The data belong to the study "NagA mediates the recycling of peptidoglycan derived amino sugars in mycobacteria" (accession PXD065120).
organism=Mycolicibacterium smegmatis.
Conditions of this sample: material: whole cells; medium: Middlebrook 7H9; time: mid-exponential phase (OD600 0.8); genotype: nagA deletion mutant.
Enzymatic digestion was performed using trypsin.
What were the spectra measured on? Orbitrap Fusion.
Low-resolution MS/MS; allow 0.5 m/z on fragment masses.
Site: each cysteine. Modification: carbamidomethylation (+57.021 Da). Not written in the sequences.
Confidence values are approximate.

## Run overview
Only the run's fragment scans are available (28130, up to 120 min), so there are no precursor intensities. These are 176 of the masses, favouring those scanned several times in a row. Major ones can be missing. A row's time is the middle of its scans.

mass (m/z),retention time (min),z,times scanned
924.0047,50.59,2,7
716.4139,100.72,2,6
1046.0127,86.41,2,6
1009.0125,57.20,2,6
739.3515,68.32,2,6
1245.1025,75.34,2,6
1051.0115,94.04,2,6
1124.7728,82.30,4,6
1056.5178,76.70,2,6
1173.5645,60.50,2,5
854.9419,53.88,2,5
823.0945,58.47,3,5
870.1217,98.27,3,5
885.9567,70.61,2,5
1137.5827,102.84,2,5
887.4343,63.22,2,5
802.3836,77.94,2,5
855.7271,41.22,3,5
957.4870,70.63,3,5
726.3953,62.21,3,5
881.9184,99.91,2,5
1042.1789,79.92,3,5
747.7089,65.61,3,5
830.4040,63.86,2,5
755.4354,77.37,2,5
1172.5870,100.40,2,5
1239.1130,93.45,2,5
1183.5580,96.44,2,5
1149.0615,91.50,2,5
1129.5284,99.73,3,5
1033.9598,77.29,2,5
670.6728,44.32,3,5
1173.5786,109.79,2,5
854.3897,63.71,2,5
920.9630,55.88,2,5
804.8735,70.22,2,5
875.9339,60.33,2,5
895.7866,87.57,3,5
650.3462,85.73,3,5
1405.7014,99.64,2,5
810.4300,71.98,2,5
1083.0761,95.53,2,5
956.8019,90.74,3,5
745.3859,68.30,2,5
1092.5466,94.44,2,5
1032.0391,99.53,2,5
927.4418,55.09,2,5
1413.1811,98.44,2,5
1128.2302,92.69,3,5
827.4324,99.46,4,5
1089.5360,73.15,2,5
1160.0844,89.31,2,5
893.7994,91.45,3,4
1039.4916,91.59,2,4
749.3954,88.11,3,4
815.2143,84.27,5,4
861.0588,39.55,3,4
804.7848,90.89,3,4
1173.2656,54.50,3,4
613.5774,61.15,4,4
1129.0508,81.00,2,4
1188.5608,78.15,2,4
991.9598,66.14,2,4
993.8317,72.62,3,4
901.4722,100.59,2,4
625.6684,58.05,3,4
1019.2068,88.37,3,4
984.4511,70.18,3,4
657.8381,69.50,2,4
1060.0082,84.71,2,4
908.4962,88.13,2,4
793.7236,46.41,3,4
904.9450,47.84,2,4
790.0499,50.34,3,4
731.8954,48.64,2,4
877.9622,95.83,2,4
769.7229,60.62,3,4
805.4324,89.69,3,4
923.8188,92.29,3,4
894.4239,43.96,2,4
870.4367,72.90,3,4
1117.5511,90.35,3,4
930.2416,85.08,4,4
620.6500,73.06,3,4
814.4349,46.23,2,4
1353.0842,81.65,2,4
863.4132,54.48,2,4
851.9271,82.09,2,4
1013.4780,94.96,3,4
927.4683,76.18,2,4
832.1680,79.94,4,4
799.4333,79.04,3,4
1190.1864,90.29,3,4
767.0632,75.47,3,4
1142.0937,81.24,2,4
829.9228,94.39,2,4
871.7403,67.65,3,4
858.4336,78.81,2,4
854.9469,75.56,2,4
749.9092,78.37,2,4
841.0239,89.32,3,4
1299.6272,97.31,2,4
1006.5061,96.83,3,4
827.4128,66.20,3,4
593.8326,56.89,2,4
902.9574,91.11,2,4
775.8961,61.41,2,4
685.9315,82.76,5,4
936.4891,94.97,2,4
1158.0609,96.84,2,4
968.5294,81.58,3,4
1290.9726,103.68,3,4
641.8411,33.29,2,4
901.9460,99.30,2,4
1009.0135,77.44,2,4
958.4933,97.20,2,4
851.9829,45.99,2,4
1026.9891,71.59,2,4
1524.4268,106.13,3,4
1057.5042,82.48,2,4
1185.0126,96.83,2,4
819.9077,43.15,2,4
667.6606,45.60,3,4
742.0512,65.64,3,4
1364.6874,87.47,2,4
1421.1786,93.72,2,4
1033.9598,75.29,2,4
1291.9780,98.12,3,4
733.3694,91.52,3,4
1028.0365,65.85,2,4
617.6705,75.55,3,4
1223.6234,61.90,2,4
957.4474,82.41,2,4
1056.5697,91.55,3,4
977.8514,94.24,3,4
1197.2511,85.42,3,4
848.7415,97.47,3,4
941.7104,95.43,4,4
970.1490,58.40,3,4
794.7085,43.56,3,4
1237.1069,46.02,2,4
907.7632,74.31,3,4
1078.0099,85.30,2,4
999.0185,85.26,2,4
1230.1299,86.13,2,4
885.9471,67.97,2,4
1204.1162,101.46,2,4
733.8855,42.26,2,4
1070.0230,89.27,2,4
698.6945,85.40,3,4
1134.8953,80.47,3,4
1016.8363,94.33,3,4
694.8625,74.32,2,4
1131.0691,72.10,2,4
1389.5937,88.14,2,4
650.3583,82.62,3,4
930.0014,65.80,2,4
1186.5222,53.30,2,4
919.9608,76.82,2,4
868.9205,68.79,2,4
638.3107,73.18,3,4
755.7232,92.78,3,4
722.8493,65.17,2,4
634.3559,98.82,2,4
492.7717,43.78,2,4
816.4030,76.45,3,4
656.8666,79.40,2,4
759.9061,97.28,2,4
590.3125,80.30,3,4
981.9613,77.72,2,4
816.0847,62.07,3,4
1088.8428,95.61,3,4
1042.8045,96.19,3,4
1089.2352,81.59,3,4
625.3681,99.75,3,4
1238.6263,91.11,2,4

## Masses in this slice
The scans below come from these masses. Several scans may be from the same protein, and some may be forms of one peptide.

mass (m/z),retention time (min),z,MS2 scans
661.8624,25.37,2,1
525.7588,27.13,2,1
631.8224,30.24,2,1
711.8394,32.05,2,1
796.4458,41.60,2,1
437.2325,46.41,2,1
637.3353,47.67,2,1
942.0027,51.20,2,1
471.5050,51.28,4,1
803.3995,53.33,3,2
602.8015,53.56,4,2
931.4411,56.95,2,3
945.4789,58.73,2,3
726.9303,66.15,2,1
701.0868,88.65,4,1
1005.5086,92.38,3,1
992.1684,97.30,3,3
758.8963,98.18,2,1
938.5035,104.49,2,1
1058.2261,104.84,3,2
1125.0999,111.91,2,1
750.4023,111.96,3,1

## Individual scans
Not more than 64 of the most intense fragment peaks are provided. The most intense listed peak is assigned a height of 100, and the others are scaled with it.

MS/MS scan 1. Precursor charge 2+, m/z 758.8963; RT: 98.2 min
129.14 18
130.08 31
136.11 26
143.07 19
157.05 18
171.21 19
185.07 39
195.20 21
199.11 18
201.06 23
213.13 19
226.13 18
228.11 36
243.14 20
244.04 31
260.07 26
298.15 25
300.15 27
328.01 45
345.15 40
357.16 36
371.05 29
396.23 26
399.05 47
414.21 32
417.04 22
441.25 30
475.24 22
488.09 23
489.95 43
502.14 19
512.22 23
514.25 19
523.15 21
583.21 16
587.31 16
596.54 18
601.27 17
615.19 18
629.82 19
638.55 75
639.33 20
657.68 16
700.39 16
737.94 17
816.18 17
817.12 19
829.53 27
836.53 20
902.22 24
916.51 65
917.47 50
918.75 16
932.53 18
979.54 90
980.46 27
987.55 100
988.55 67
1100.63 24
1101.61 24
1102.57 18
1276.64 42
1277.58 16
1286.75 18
Ion assignments: 987.55 y9, 988.55 y9 13C, 916.51 y8, 399.05 b4-H2O, 328.01 b3-H2O, 829.53 y7, 1100.63 y10, 512.22 b5-H2O, 417.04 b4, 213.13 b2-H2O, 502.14 a5, 1286.75 y12, 157.05 y1-H2O, 601.27 b6, 583.21 b6-H2O, 587.31 y5, 700.39 y6
Sequence: ETDALASELIADIR (prob. 99%)
Source protein: RNA binding protein, contains S1 domain (Putative transcriptional accessory protein, RNA binding) (MSMEI_2765, I7G9M1)

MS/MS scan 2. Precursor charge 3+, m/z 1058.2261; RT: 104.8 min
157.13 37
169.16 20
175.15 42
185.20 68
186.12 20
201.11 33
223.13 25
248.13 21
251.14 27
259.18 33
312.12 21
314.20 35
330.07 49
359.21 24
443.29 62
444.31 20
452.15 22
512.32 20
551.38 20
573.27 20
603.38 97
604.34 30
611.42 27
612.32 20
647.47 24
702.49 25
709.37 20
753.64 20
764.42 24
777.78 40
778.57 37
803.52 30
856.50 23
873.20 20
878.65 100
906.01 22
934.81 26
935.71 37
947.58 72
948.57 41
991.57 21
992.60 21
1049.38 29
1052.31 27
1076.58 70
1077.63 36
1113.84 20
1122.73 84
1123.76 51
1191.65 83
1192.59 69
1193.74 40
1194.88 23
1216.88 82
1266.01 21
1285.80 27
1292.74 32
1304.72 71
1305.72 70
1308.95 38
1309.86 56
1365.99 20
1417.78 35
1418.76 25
Ion assignments: 878.65 b17++, 603.38 y5, 1191.65 y11, 947.58 y9, 1304.72 y12, 1305.72 y12 13C, 1076.58 y10, 1192.59 y11 13C, 185.20 b2, 443.29 b4, 175.15 y1, 948.57 y9 13C, 157.13 a2 or y1-H2O, 1077.63 y10 13C, 314.20 b3, 1417.78 y13, 1292.74 b12, 803.52 y7, 604.34 y5 13C, 1049.38 b20++, 1052.31 p-H2O+++, 1285.80 b25++, 1418.76 y13 13C, 702.49 y6, 359.21 y3, 1266.01 y24++, 991.57 b19++, 873.20 y25+++, 1113.84 b21++, 444.31 b4 13C, 753.64 b15++, 1365.99 y26++
Sequence: LAEELSVGEHQVAAAIHLLDEGSTVPFIAR (prob. 99%)
Source protein: RNA binding protein, contains S1 domain (Putative transcriptional accessory protein, RNA binding) (MSMEI_2765, I7G9M1)

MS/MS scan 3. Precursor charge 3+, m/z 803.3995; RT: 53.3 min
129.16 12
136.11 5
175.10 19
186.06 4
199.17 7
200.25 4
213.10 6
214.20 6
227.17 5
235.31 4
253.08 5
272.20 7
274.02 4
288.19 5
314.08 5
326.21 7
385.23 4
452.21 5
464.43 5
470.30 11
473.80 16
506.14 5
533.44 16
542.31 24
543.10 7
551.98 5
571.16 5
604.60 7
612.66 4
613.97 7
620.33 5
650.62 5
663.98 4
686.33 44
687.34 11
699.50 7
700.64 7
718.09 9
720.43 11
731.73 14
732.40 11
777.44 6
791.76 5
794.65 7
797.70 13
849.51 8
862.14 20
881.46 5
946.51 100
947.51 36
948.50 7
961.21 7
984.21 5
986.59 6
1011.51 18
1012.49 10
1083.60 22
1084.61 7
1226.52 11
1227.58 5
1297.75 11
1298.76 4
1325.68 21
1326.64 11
Ion assignments: 946.51 y8, 686.33 b6, 947.51 y8 13C, 1083.60 y9, 1325.68 b13, 862.14 y16++, 175.10 y1, 1011.51 b9, 473.80 y8++, 731.73 b14++, 797.70 p-H2O+++, 1226.52 b12, 687.34 b6 13C, 720.43 y6, 470.30 y4, 849.51 y7, 613.97 b12++, 699.50 y13++, 1084.61 y9 13C, 1227.58 b12 13C, 571.16 b5, 984.21 y18++, 136.11 imm. Y, 620.33 y11++, 385.23 b3
Sequence: IRDGEDPLDASGVHPESYPVVR (prob. 99%)
Source protein: RNA binding protein, contains S1 domain (Putative transcriptional accessory protein, RNA binding) (MSMEI_2765, I7G9M1)

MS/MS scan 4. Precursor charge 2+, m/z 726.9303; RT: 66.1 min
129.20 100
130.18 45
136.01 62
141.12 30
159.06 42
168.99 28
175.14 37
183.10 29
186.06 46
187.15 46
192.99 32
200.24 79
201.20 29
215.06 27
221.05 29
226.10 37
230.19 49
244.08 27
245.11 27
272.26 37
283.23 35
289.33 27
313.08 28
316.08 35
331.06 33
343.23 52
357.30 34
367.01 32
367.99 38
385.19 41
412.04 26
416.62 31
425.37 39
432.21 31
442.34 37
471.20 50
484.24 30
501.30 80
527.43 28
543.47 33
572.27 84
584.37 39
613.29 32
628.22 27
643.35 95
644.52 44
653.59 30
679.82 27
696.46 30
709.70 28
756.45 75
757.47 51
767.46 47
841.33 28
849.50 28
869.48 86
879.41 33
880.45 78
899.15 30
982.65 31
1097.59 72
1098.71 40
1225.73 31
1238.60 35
Ion assignments: 643.35 y7, 869.48 y9, 572.27 y6, 501.30 y5, 200.24 a2, 756.45 y8, 1097.59 y11, 471.20 b4, 644.52 y7 13C, 1098.71 y11 13C, 584.37 b5, 175.14 y1, 613.29 y12++, 982.65 y10, 1225.73 y12, 484.24 y5-NH3, 313.08 y7-H2O++
Sequence: NLKDLLLAAPAGTR (prob. 99%)
Source protein: RNA binding protein, contains S1 domain (Putative transcriptional accessory protein, RNA binding) (MSMEI_2765, I7G9M1)

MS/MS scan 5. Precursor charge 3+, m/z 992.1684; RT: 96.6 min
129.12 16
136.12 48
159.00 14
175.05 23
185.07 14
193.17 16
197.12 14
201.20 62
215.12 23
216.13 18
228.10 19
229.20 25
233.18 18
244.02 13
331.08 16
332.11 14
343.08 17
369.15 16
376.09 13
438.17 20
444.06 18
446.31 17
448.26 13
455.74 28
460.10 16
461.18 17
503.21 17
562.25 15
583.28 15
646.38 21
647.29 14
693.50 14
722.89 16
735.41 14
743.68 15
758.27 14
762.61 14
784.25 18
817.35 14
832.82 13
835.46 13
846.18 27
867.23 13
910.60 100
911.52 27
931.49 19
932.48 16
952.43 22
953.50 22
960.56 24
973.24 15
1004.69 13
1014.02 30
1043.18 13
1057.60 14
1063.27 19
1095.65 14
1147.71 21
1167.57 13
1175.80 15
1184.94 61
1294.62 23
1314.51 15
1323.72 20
Ion assignments: 910.60 y8, 201.20 a2, 1184.94 y23++, 136.12 imm. Y, 1014.02 y19++, 911.52 y8 13C, 229.20 b2, 1294.62 y25++, 175.05 y1, 646.38 b7-H2O, 1063.27 y20++, 931.49 b10-H2O, 444.06 b5, 369.15 b4-H2O, 735.41 b8, 1167.57 y11
Sequence: DLTGGYGADVYIEGTGHTSAVPQGLNLLR (prob. 90%)
Source protein: Erythritol/L-threitol dehydrogenase (eltD, A0QXD8)

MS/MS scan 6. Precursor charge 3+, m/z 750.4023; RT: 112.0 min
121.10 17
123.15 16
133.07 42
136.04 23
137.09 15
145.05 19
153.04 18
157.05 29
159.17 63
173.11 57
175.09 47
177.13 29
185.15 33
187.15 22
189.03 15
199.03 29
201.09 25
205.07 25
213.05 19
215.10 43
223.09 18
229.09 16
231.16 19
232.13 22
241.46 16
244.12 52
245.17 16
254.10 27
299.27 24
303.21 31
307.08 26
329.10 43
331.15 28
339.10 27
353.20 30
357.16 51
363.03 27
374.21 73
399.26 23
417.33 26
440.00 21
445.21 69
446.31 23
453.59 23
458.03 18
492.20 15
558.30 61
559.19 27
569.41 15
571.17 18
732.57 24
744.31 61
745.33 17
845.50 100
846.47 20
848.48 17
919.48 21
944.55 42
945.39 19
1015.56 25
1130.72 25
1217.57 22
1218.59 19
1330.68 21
Ion assignments: 845.50 y8, 374.21 y4, 445.21 y5, 159.17 imm. W, 558.30 y6, 744.31 y7, 173.11 b2, 244.12 b3, 357.16 b4, 175.09 y1, 215.10 y2-NH3, 944.55 y9, 303.21 y3, 157.05 y1-H2O, 559.19 y6 13C, 339.10 b4-H2O, 1015.56 y10, 1130.72 y11, 136.04 imm. Y, 446.31 y5 13C, 1217.57 y12, 232.13 y2, 919.48 b10, 1330.68 y13, 945.39 y9 13C, 1218.59 y12 13C, 145.05 a2, 223.09 y5++, 848.48 b9, 745.33 y7 13C
Sequence: TAAITGAYVALSDAVTWLAAAGR (prob. 99%)
Source protein: Ribonuclease PH (rph, A0R1W8)

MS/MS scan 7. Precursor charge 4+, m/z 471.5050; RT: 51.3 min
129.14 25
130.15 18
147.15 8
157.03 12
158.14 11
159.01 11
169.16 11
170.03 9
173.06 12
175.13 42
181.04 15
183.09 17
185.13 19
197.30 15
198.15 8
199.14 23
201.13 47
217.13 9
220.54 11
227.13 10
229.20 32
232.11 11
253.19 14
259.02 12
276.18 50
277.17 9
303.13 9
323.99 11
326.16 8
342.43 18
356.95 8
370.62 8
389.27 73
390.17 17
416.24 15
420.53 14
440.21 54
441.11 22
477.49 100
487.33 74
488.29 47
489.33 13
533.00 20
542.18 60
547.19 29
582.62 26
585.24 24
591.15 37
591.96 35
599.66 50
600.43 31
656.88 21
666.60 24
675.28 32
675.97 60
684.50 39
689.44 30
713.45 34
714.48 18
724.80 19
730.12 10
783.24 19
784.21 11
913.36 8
Ion assignments: 477.49 y8++, 389.27 y3, 542.18 y9++, 440.21 b4-H2O, 276.18 y2, 599.66 y10++, 488.29 y4, 175.13 y1, 684.50 y6, 713.45 y12++, 689.44 b12-H2O++, 441.11 b4-H2O 13C, 656.88 y11++, 390.17 y3 13C, 489.33 y4 13C, 227.13 b2-H2O, 217.13 a2
Sequence: EDGRLDDELRPVVITR (prob. 99%)
Source protein: Ribonuclease PH (rph, A0R1W8)

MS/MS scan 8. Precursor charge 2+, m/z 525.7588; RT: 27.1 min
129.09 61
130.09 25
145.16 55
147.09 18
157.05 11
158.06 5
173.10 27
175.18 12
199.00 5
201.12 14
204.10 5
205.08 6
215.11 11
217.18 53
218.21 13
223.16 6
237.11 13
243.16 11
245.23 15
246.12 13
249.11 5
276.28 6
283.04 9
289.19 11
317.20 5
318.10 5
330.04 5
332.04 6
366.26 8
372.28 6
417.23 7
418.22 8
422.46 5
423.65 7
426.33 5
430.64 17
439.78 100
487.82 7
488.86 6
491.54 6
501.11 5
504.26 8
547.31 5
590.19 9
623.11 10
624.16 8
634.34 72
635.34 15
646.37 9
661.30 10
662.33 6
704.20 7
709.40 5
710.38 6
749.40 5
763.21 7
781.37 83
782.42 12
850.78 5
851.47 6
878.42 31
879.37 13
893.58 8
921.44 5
Ion assignments: 439.78 y8++, 781.37 y7, 634.34 y6, 129.09 y1-H2O, 145.16 a2, 878.42 y8, 173.10 b2, 147.09 y1, 635.34 y6 13C, 201.12 y2-NH3, 879.37 y8 13C, 782.42 y7 13C, 289.19 y3, 418.22 y4, 504.26 b5, 417.23 b4, 547.31 y5
Sequence: TAPFSEEAAK (prob. 99%)
Source protein: RNA binding protein, contains S1 domain (Putative transcriptional accessory protein, RNA binding) (MSMEI_2765, I7G9M1)

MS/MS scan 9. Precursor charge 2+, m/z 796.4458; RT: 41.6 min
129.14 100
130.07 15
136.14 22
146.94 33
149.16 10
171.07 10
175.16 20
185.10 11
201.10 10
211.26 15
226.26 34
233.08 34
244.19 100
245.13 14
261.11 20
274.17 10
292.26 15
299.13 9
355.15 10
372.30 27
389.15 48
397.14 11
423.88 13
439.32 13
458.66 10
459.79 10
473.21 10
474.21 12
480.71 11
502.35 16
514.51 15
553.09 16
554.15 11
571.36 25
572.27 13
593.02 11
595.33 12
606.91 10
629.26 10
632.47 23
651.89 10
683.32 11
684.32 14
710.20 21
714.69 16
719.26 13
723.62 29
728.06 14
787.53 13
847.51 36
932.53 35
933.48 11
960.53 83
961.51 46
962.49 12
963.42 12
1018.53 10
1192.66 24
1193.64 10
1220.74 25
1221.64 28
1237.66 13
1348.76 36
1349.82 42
Ion assignments: 129.14 y1-H2O, 244.19 y2, 960.53 b8, 961.51 b8 13C, 847.51 b7, 1348.76 b11, 226.26 y2-H2O, 723.62 b12++, 372.30 y3, 571.36 b5, 1220.74 b10, 1192.66 a10, 632.47 y5, 136.14 imm. Y, 684.32 b6, 787.53 p-H2O++, 439.32 b4-NH3
Sequence: ARVEDIYLPYKPK (prob. 99%)
Source protein: RNA binding protein, contains S1 domain (Putative transcriptional accessory protein, RNA binding) (MSMEI_2765, I7G9M1)

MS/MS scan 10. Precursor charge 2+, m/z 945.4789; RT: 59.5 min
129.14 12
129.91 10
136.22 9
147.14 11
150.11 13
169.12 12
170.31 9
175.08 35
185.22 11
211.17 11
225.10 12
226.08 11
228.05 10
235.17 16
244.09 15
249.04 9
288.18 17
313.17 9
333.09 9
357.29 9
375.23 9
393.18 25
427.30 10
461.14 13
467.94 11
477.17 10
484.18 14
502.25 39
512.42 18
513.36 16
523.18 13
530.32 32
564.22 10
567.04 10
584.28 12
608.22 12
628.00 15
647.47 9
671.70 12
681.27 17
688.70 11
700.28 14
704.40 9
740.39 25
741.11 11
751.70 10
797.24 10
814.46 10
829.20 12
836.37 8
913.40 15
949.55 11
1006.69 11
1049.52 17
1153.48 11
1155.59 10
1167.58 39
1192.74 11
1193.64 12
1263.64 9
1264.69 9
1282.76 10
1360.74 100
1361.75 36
Ion assignments: 1360.74 y13, 502.25 a5, 1361.75 y13 13C, 175.08 y1, 530.32 b5, 393.18 b4, 288.18 b3-H2O, 461.14 y4, 608.22 y5, 949.55 y8, 1153.48 b12, 1192.74 y11, 1282.76 b13, 1264.69 b13-H2O, 375.23 b4-H2O, 1263.64 y12, 836.37 y7
Sequence: GFTSHPAGSVLVEFGQTR (prob. 99%)
Source protein: Ribonuclease PH (rph, A0R1W8)

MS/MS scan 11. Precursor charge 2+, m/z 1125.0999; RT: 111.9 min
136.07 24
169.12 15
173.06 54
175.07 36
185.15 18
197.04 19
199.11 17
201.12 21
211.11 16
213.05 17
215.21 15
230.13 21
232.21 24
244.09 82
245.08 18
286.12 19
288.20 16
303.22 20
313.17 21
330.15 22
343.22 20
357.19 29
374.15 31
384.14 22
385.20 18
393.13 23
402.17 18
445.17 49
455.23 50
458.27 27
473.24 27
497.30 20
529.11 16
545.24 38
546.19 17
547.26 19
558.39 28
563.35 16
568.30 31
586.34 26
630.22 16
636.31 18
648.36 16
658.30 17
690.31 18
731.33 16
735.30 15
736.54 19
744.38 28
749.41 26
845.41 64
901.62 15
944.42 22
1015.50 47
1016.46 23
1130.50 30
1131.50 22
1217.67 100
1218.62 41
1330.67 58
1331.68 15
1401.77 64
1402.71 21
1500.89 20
Same neutral mass as scan 6, at another charge and at about the same time. The peaks in common include that scan's y6, y7, y8, y9, y10, y11, y12 and y13.
Ion assignments: 1217.67 y12, 244.09 b3, 1401.77 y14, 845.41 y8, 1330.67 y13, 173.06 b2, 445.17 y5, 1015.50 y10, 1218.62 y12 13C, 175.07 y1, 374.15 y4, 568.30 b7-H2O, 1130.50 y11, 357.19 b4, 744.38 y7, 558.39 y6, 458.27 b5, 749.41 b8, 586.34 b7, 136.07 imm. Y, 232.21 y2, 1016.46 y10 13C, 1131.50 y11 13C, 944.42 y9, 1402.71 y14 13C, 497.30 b6-H2O, 303.22 y3, 1500.89 y15, 286.12 y3-NH3, 731.33 b8-H2O, 1331.68 y13 13C
Sequence: TAAITGAYVALSDAVTWLAAAGR (prob. 99%)
Source protein: Ribonuclease PH (rph, A0R1W8)

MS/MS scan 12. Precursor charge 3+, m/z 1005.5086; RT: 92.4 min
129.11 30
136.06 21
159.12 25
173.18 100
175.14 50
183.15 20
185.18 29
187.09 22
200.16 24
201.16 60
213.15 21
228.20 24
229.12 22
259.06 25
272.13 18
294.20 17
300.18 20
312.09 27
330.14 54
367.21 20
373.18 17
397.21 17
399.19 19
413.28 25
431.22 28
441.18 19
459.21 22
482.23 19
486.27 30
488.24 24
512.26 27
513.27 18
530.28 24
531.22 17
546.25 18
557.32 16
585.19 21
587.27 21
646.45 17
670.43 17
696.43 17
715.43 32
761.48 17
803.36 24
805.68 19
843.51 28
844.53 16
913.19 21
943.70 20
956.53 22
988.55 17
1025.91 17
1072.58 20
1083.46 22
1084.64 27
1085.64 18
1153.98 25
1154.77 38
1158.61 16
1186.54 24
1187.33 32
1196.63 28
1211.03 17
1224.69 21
Ion assignments: 330.14 y7++, 175.14 y1, 715.43 y8, 1196.63 b12, 843.51 y9, 512.26 b5-NH3, 1084.64 y12, 488.24 y5, 228.20 y2-H2O, 1083.46 b11, 956.53 y10, 587.27 y6, 1085.64 y12 13C, 373.18 b4, 294.20 y6++, 844.53 y9 13C
Sequence: SGDIRPGDDVAIFGIGGVGM[Oxidation]GALQGAVNAGAR (prob. 90%)
Source protein: alcohol dehydrogenase (MSMEG_5866, A0R4K5)

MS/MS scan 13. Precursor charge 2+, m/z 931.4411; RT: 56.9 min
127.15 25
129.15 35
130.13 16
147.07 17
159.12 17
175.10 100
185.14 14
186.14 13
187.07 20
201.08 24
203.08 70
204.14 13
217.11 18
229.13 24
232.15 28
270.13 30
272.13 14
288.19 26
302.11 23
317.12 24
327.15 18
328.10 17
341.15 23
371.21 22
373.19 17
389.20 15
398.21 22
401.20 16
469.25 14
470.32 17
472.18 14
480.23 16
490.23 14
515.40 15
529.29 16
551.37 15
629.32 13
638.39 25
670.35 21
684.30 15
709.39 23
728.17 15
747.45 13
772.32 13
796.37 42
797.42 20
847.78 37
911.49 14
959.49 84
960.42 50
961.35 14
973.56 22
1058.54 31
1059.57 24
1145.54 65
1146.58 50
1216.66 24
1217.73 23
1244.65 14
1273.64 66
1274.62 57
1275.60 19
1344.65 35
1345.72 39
Ion assignments: 175.10 y1 or a2, 959.49 y9, 203.08 b2, 1273.64 y13, 1145.54 y11, 1274.62 y13 13C, 1146.58 y11 13C, 960.42 y9 13C, 796.37 y8, 1344.65 y14, 1058.54 y10, 638.39 y6, 1216.66 y12, 1059.57 y10 13C, 229.13 y2-NH3, 317.12 y3, 1217.73 y12 13C, 302.11 b3, 709.39 y7, 371.21 b4-H2O, 797.42 y8 13C, 480.23 y4, 551.37 y5, 389.20 b4, 185.14 b2-H2O, 490.23 a5
Sequence: AMVSEAGASVYSASAYAAR (prob. 99%)
Source protein: RNA binding protein, contains S1 domain (Putative transcriptional accessory protein, RNA binding) (MSMEI_2765, I7G9M1)

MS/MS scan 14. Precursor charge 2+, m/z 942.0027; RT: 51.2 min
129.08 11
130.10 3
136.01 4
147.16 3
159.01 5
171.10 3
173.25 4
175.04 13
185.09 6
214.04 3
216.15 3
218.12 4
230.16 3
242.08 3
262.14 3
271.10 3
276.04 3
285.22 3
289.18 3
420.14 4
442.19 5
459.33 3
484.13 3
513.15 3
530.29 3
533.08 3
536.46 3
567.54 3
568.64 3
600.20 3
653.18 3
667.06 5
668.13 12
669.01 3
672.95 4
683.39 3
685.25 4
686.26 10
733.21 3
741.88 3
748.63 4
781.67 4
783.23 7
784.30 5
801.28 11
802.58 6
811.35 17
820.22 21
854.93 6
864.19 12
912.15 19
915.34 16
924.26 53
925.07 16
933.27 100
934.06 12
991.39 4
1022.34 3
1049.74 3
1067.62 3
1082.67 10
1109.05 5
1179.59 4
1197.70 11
Ion assignments: 933.27 p-H2O++, 820.22 y14++, 175.04 y1, 668.13 b6-H2O, 801.28 b7, 1197.70 y10, 1082.67 y9, 686.26 b6, 783.23 b7-H2O, 1179.59 y10-H2O, 669.01 b6-H2O 13C, 276.04 y2
Sequence: EDGRLDDELRPVVITR (prob. 90%)
Source protein: Ribonuclease PH (rph, A0R1W8)

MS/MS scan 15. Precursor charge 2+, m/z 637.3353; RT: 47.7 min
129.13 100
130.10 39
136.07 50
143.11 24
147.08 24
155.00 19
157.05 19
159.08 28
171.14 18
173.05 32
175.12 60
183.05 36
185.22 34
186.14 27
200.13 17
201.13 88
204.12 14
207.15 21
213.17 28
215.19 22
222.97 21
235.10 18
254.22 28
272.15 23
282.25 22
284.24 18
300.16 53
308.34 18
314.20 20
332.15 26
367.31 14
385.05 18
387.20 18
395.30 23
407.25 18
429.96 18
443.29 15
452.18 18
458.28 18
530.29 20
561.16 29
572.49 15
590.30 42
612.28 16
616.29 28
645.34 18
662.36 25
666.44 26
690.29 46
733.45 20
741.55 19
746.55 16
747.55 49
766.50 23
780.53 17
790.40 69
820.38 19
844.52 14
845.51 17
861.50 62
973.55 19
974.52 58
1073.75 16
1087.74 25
Ion assignments: 129.13 y1-H2O, 201.13 b2, 790.40 y7, 861.50 y8, 974.52 y9, 300.16 b3, 590.30 y5, 183.05 b2-H2O, 173.05 a2, 666.44 b7-H2O, 332.15 y3, 147.08 y1, 395.30 b4-H2O, 272.15 a3, 282.25 b3-H2O, 314.20 y3-H2O, 204.12 y2
Sequence: EAVLASIEEQGK (prob. 99%)
Source protein: RNA binding protein, contains S1 domain (Putative transcriptional accessory protein, RNA binding) (MSMEI_2765, I7G9M1)

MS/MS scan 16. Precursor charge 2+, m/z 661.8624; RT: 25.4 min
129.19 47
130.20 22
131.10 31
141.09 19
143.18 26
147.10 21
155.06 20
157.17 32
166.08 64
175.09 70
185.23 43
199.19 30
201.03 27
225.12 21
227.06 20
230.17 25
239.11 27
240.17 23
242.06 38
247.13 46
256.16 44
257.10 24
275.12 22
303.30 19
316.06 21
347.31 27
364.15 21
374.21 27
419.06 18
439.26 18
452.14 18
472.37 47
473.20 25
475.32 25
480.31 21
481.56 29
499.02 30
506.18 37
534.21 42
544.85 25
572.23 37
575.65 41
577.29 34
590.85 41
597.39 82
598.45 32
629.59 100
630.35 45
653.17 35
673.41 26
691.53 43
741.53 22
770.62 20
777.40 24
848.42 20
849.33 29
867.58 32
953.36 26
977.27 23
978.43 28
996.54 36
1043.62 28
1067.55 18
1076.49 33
Ion assignments: 175.09 y1, 256.16 b3, 534.21 y11++, 590.85 y12++, 572.23 y6, 996.54 y10, 653.17 p-H2O++, 157.17 y1-H2O, 867.58 y9, 499.02 y10++, 374.21 y4, 673.41 y7, 143.18 b2, 475.32 b10++, 303.30 y3, 1067.55 y11
Sequence: AALAEGHTVVAGAR (prob. 99%)
Source protein: Short-chain dehydrogenase/reductase SDR (MSMEG_2808, A0QW51)

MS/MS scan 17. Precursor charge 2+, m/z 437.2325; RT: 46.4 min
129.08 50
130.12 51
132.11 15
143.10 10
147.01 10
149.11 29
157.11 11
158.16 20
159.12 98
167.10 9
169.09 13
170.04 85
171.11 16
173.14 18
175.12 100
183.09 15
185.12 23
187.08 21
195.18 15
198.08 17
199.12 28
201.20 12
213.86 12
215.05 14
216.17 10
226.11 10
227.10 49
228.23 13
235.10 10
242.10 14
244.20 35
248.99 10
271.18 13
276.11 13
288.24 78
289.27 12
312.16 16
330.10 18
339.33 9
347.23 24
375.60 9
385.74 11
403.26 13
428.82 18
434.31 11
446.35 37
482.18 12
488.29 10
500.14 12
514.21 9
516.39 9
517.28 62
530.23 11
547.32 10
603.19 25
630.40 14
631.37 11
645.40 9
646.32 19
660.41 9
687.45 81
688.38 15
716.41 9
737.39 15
Ion assignments: 175.12 y1, 687.45 y7, 517.28 y5, 446.35 y4, 244.20 b2, 347.23 y3, 158.16 y1-NH3, 688.38 y7 13C, 630.40 y6, 226.11 b2-H2O, 339.33 b3-H2O
Sequence: WGIAVGDR (prob. 99%)
Source protein: Erythritol/L-threitol dehydrogenase (eltD, A0QXD8)

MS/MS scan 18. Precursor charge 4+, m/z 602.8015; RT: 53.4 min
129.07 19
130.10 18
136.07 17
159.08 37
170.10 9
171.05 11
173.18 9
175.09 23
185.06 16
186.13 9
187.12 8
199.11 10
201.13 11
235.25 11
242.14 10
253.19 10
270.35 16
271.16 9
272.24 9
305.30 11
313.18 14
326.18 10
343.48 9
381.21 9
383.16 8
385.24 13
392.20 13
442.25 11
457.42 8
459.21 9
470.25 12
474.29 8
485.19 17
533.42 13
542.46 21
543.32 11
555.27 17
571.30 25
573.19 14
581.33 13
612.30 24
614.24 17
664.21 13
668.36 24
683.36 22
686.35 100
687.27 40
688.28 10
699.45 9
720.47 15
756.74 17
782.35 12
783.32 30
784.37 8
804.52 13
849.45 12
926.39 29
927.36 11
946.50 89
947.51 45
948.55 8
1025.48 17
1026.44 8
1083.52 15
Same neutral mass as scan 3, in a different charge state and at about the same time. Shared peaks include that scan's b12++, y1, y4, y6, y7, y8, y9 and y13++.
Ion assignments: 686.35 b6, 946.50 y8, 947.51 y8 13C, 687.27 b6 13C, 783.32 b7, 571.30 b5, 175.09 y1, 136.07 imm. Y, 614.24 b12++, 1083.52 y9, 720.47 y6, 385.24 b3, 392.20 b7++, 470.25 y4, 849.45 y7, 442.25 b4, 253.19 b2-NH3, 242.14 a2, 699.45 y13++, 784.37 b7 13C
Sequence: IRDGEDPLDASGVHPESYPVVR (prob. 99%)
Source protein: RNA binding protein, contains S1 domain (Putative transcriptional accessory protein, RNA binding) (MSMEI_2765, I7G9M1)

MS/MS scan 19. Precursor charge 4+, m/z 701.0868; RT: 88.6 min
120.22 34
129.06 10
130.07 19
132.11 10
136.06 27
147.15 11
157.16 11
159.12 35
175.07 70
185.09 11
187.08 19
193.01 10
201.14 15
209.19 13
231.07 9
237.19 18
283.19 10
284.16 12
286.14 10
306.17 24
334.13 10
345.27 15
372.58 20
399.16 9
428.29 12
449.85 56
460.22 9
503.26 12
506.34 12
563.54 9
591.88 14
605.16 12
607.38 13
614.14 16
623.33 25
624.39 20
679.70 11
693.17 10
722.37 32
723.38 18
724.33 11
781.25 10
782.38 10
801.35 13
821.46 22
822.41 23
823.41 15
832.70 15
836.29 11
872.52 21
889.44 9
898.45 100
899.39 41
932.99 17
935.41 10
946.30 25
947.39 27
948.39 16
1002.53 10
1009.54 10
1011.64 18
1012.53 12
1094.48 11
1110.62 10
Ion assignments: 898.45 y8, 175.07 y1, 449.85 y8++, 899.39 y8 13C, 159.12 imm. W, 120.22 imm. F, 306.17 a2, 1011.64 y9, 801.35 y7, 607.38 y5, 1012.53 y9 13C, 506.34 b4 or y9++, 334.13 b2, 1002.53 b8, 1110.62 y10, 460.22 y4-H2O
Sequence: FWGDENRPAWAETMVIPGHEFVGR (prob. 98%)
Source protein: Erythritol/L-threitol dehydrogenase (eltD, A0QXD8)

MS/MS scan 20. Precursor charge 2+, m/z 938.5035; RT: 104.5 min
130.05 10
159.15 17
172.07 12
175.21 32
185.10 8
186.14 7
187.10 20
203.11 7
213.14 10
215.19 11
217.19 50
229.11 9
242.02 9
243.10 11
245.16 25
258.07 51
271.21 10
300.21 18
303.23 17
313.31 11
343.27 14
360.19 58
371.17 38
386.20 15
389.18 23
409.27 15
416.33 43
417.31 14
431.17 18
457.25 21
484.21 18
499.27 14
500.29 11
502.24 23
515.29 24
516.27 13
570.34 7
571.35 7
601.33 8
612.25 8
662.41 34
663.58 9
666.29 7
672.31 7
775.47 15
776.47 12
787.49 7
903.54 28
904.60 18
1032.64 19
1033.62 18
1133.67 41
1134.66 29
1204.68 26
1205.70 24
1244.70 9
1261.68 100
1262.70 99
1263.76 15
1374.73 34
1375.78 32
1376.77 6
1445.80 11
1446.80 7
Ion assignments: 1261.68 y11, 1262.70 y11 13C, 360.19 b3, 217.19 a2, 416.33 y3, 1133.67 y9, 662.41 y5, 1374.73 y12, 175.21 y1, 1375.78 y12 13C, 1134.66 y9 13C, 903.54 y7, 1204.68 y10, 245.16 b2, 515.29 y4, 1205.70 y10 13C, 502.24 b5, 1032.64 y8, 904.60 y7 13C, 431.17 b4, 484.21 b5-H2O, 303.23 y2, 775.47 y6, 417.31 y3 13C, 1445.80 y13, 663.58 y5 13C, 1244.70 y11-NH3, 672.31 b7, 1446.80 y13 13C
Sequence: MLDAALGATEQLFVLQR (prob. 99%)
Source protein: Ribonuclease PH (rph, A0R1W8)

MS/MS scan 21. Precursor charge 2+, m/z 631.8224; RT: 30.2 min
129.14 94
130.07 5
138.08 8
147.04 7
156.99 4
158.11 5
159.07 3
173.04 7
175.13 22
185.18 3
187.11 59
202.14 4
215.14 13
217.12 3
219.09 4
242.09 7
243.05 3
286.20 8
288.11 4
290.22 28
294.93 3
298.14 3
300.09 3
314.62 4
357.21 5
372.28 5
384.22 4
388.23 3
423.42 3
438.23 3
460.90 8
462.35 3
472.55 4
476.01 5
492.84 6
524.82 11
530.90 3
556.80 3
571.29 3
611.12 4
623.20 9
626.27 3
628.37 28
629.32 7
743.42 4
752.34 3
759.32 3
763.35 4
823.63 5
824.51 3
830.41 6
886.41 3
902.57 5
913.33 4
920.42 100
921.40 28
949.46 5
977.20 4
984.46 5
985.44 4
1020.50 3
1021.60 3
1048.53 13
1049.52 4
Ion assignments: 920.42 y8, 187.11 a2, 921.40 y8 13C, 290.22 y2, 175.13 y1, 1048.53 y9, 215.14 b2, 524.82 y9++, 460.90 y8++, 158.11 y1-NH3, 1049.52 y9 13C, 752.34 y6, 388.23 y3-NH3
Sequence: TLKPAEFADDR (prob. 99%)
Source protein: RNA binding protein, contains S1 domain (Putative transcriptional accessory protein, RNA binding) (MSMEI_2765, I7G9M1)

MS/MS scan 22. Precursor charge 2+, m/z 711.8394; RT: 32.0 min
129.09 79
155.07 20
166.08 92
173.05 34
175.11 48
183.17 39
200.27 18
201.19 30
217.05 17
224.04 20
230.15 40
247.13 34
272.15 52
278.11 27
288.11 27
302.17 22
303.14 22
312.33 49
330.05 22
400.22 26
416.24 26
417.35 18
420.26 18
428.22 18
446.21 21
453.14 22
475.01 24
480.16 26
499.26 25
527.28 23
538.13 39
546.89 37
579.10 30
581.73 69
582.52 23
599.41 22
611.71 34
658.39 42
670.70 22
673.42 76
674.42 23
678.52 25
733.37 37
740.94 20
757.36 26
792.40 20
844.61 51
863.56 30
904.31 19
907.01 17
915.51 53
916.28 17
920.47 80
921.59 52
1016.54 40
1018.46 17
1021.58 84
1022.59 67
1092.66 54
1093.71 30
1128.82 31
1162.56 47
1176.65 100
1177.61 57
Ion assignments: 1176.65 y11, 1177.61 y11 13C, 915.51 y9, 272.15 y2, 844.61 y8, 175.11 y1, 658.39 y6, 1016.54 y10, 247.13 b2, 579.10 b5, 480.16 a4, 757.36 y7, 428.22 y4
Sequence: VM[Oxidation]CTASVTEGVPR (prob. 99%)
Source protein: Ribonuclease PH (rph, A0R1W8)

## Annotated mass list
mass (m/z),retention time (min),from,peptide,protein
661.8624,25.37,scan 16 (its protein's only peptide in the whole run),AALAEGHTVVAGAR,Short-chain dehydrogenase/reductase SDR (A0QW51) (rests on one peptide)
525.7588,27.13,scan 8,TAPFSEEAAK,"RNA binding protein, contains S1 domain (Putative transcriptional accessory protein, RNA binding) (I7G9M1)"
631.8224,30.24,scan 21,TLKPAEFADDR,"RNA binding protein, contains S1 domain (Putative transcriptional accessory protein, RNA binding) (I7G9M1)"
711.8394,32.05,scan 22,VM[Oxidation]CTASVTEGVPR,rph
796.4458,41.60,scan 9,ARVEDIYLPYKPK,"RNA binding protein, contains S1 domain (Putative transcriptional accessory protein, RNA binding) (I7G9M1)"
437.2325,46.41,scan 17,WGIAVGDR,eltD
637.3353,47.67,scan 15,EAVLASIEEQGK,"RNA binding protein, contains S1 domain (Putative transcriptional accessory protein, RNA binding) (I7G9M1)"
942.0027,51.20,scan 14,EDGRLDDELRPVVITR,rph
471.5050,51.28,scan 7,EDGRLDDELRPVVITR,rph
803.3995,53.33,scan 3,IRDGEDPLDASGVHPESYPVVR,"RNA binding protein, contains S1 domain (Putative transcriptional accessory protein, RNA binding) (I7G9M1)"
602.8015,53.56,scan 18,IRDGEDPLDASGVHPESYPVVR,"RNA binding protein, contains S1 domain (Putative transcriptional accessory protein, RNA binding) (I7G9M1)"
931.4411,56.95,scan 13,AMVSEAGASVYSASAYAAR,"RNA binding protein, contains S1 domain (Putative transcriptional accessory protein, RNA binding) (I7G9M1)"
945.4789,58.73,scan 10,GFTSHPAGSVLVEFGQTR,rph
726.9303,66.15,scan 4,NLKDLLLAAPAGTR,"RNA binding protein, contains S1 domain (Putative transcriptional accessory protein, RNA binding) (I7G9M1)"
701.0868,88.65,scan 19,FWGDENRPAWAETMVIPGHEFVGR,eltD
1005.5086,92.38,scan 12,SGDIRPGDDVAIFGIGGVGM[Oxidation]GALQGAVNAGAR,alcohol dehydrogenase (A0R4K5)
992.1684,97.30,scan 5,DLTGGYGADVYIEGTGHTSAVPQGLNLLR,eltD
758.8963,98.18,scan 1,ETDALASELIADIR,"RNA binding protein, contains S1 domain (Putative transcriptional accessory protein, RNA binding) (I7G9M1)"
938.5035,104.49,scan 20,MLDAALGATEQLFVLQR,rph
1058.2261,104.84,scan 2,LAEELSVGEHQVAAAIHLLDEGSTVPFIAR,"RNA binding protein, contains S1 domain (Putative transcriptional accessory protein, RNA binding) (I7G9M1)"
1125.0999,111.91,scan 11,TAAITGAYVALSDAVTWLAAAGR,rph
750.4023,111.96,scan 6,TAAITGAYVALSDAVTWLAAAGR,rph

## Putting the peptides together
- Scans 1, 2, 3, 4, 8, 9, 13, 15, 18 and 21: 9 peptides of RNA binding protein, contains S1 domain (Putative transcriptional accessory protein, RNA binding) (MSMEI_2765, I7G9M1). These scans cover residues 21-50, 82-93, 109-121, 201-210, 320-333, 401-414, 424-442, 567-588 and 610-620 of its 800 residues.
- Scans 5, 17 and 19: 3 peptides of Erythritol/L-threitol dehydrogenase (eltD, A0QXD8). These scans cover residues 58-81, 93-100 and 246-274 of its 362 residues.
- Scans 6, 7, 10, 11, 14, 20 and 22: 5 peptides of Ribonuclease PH (rph, A0R1W8). These scans cover residues 5-51, 129-151 and 220-236 of its 259 residues.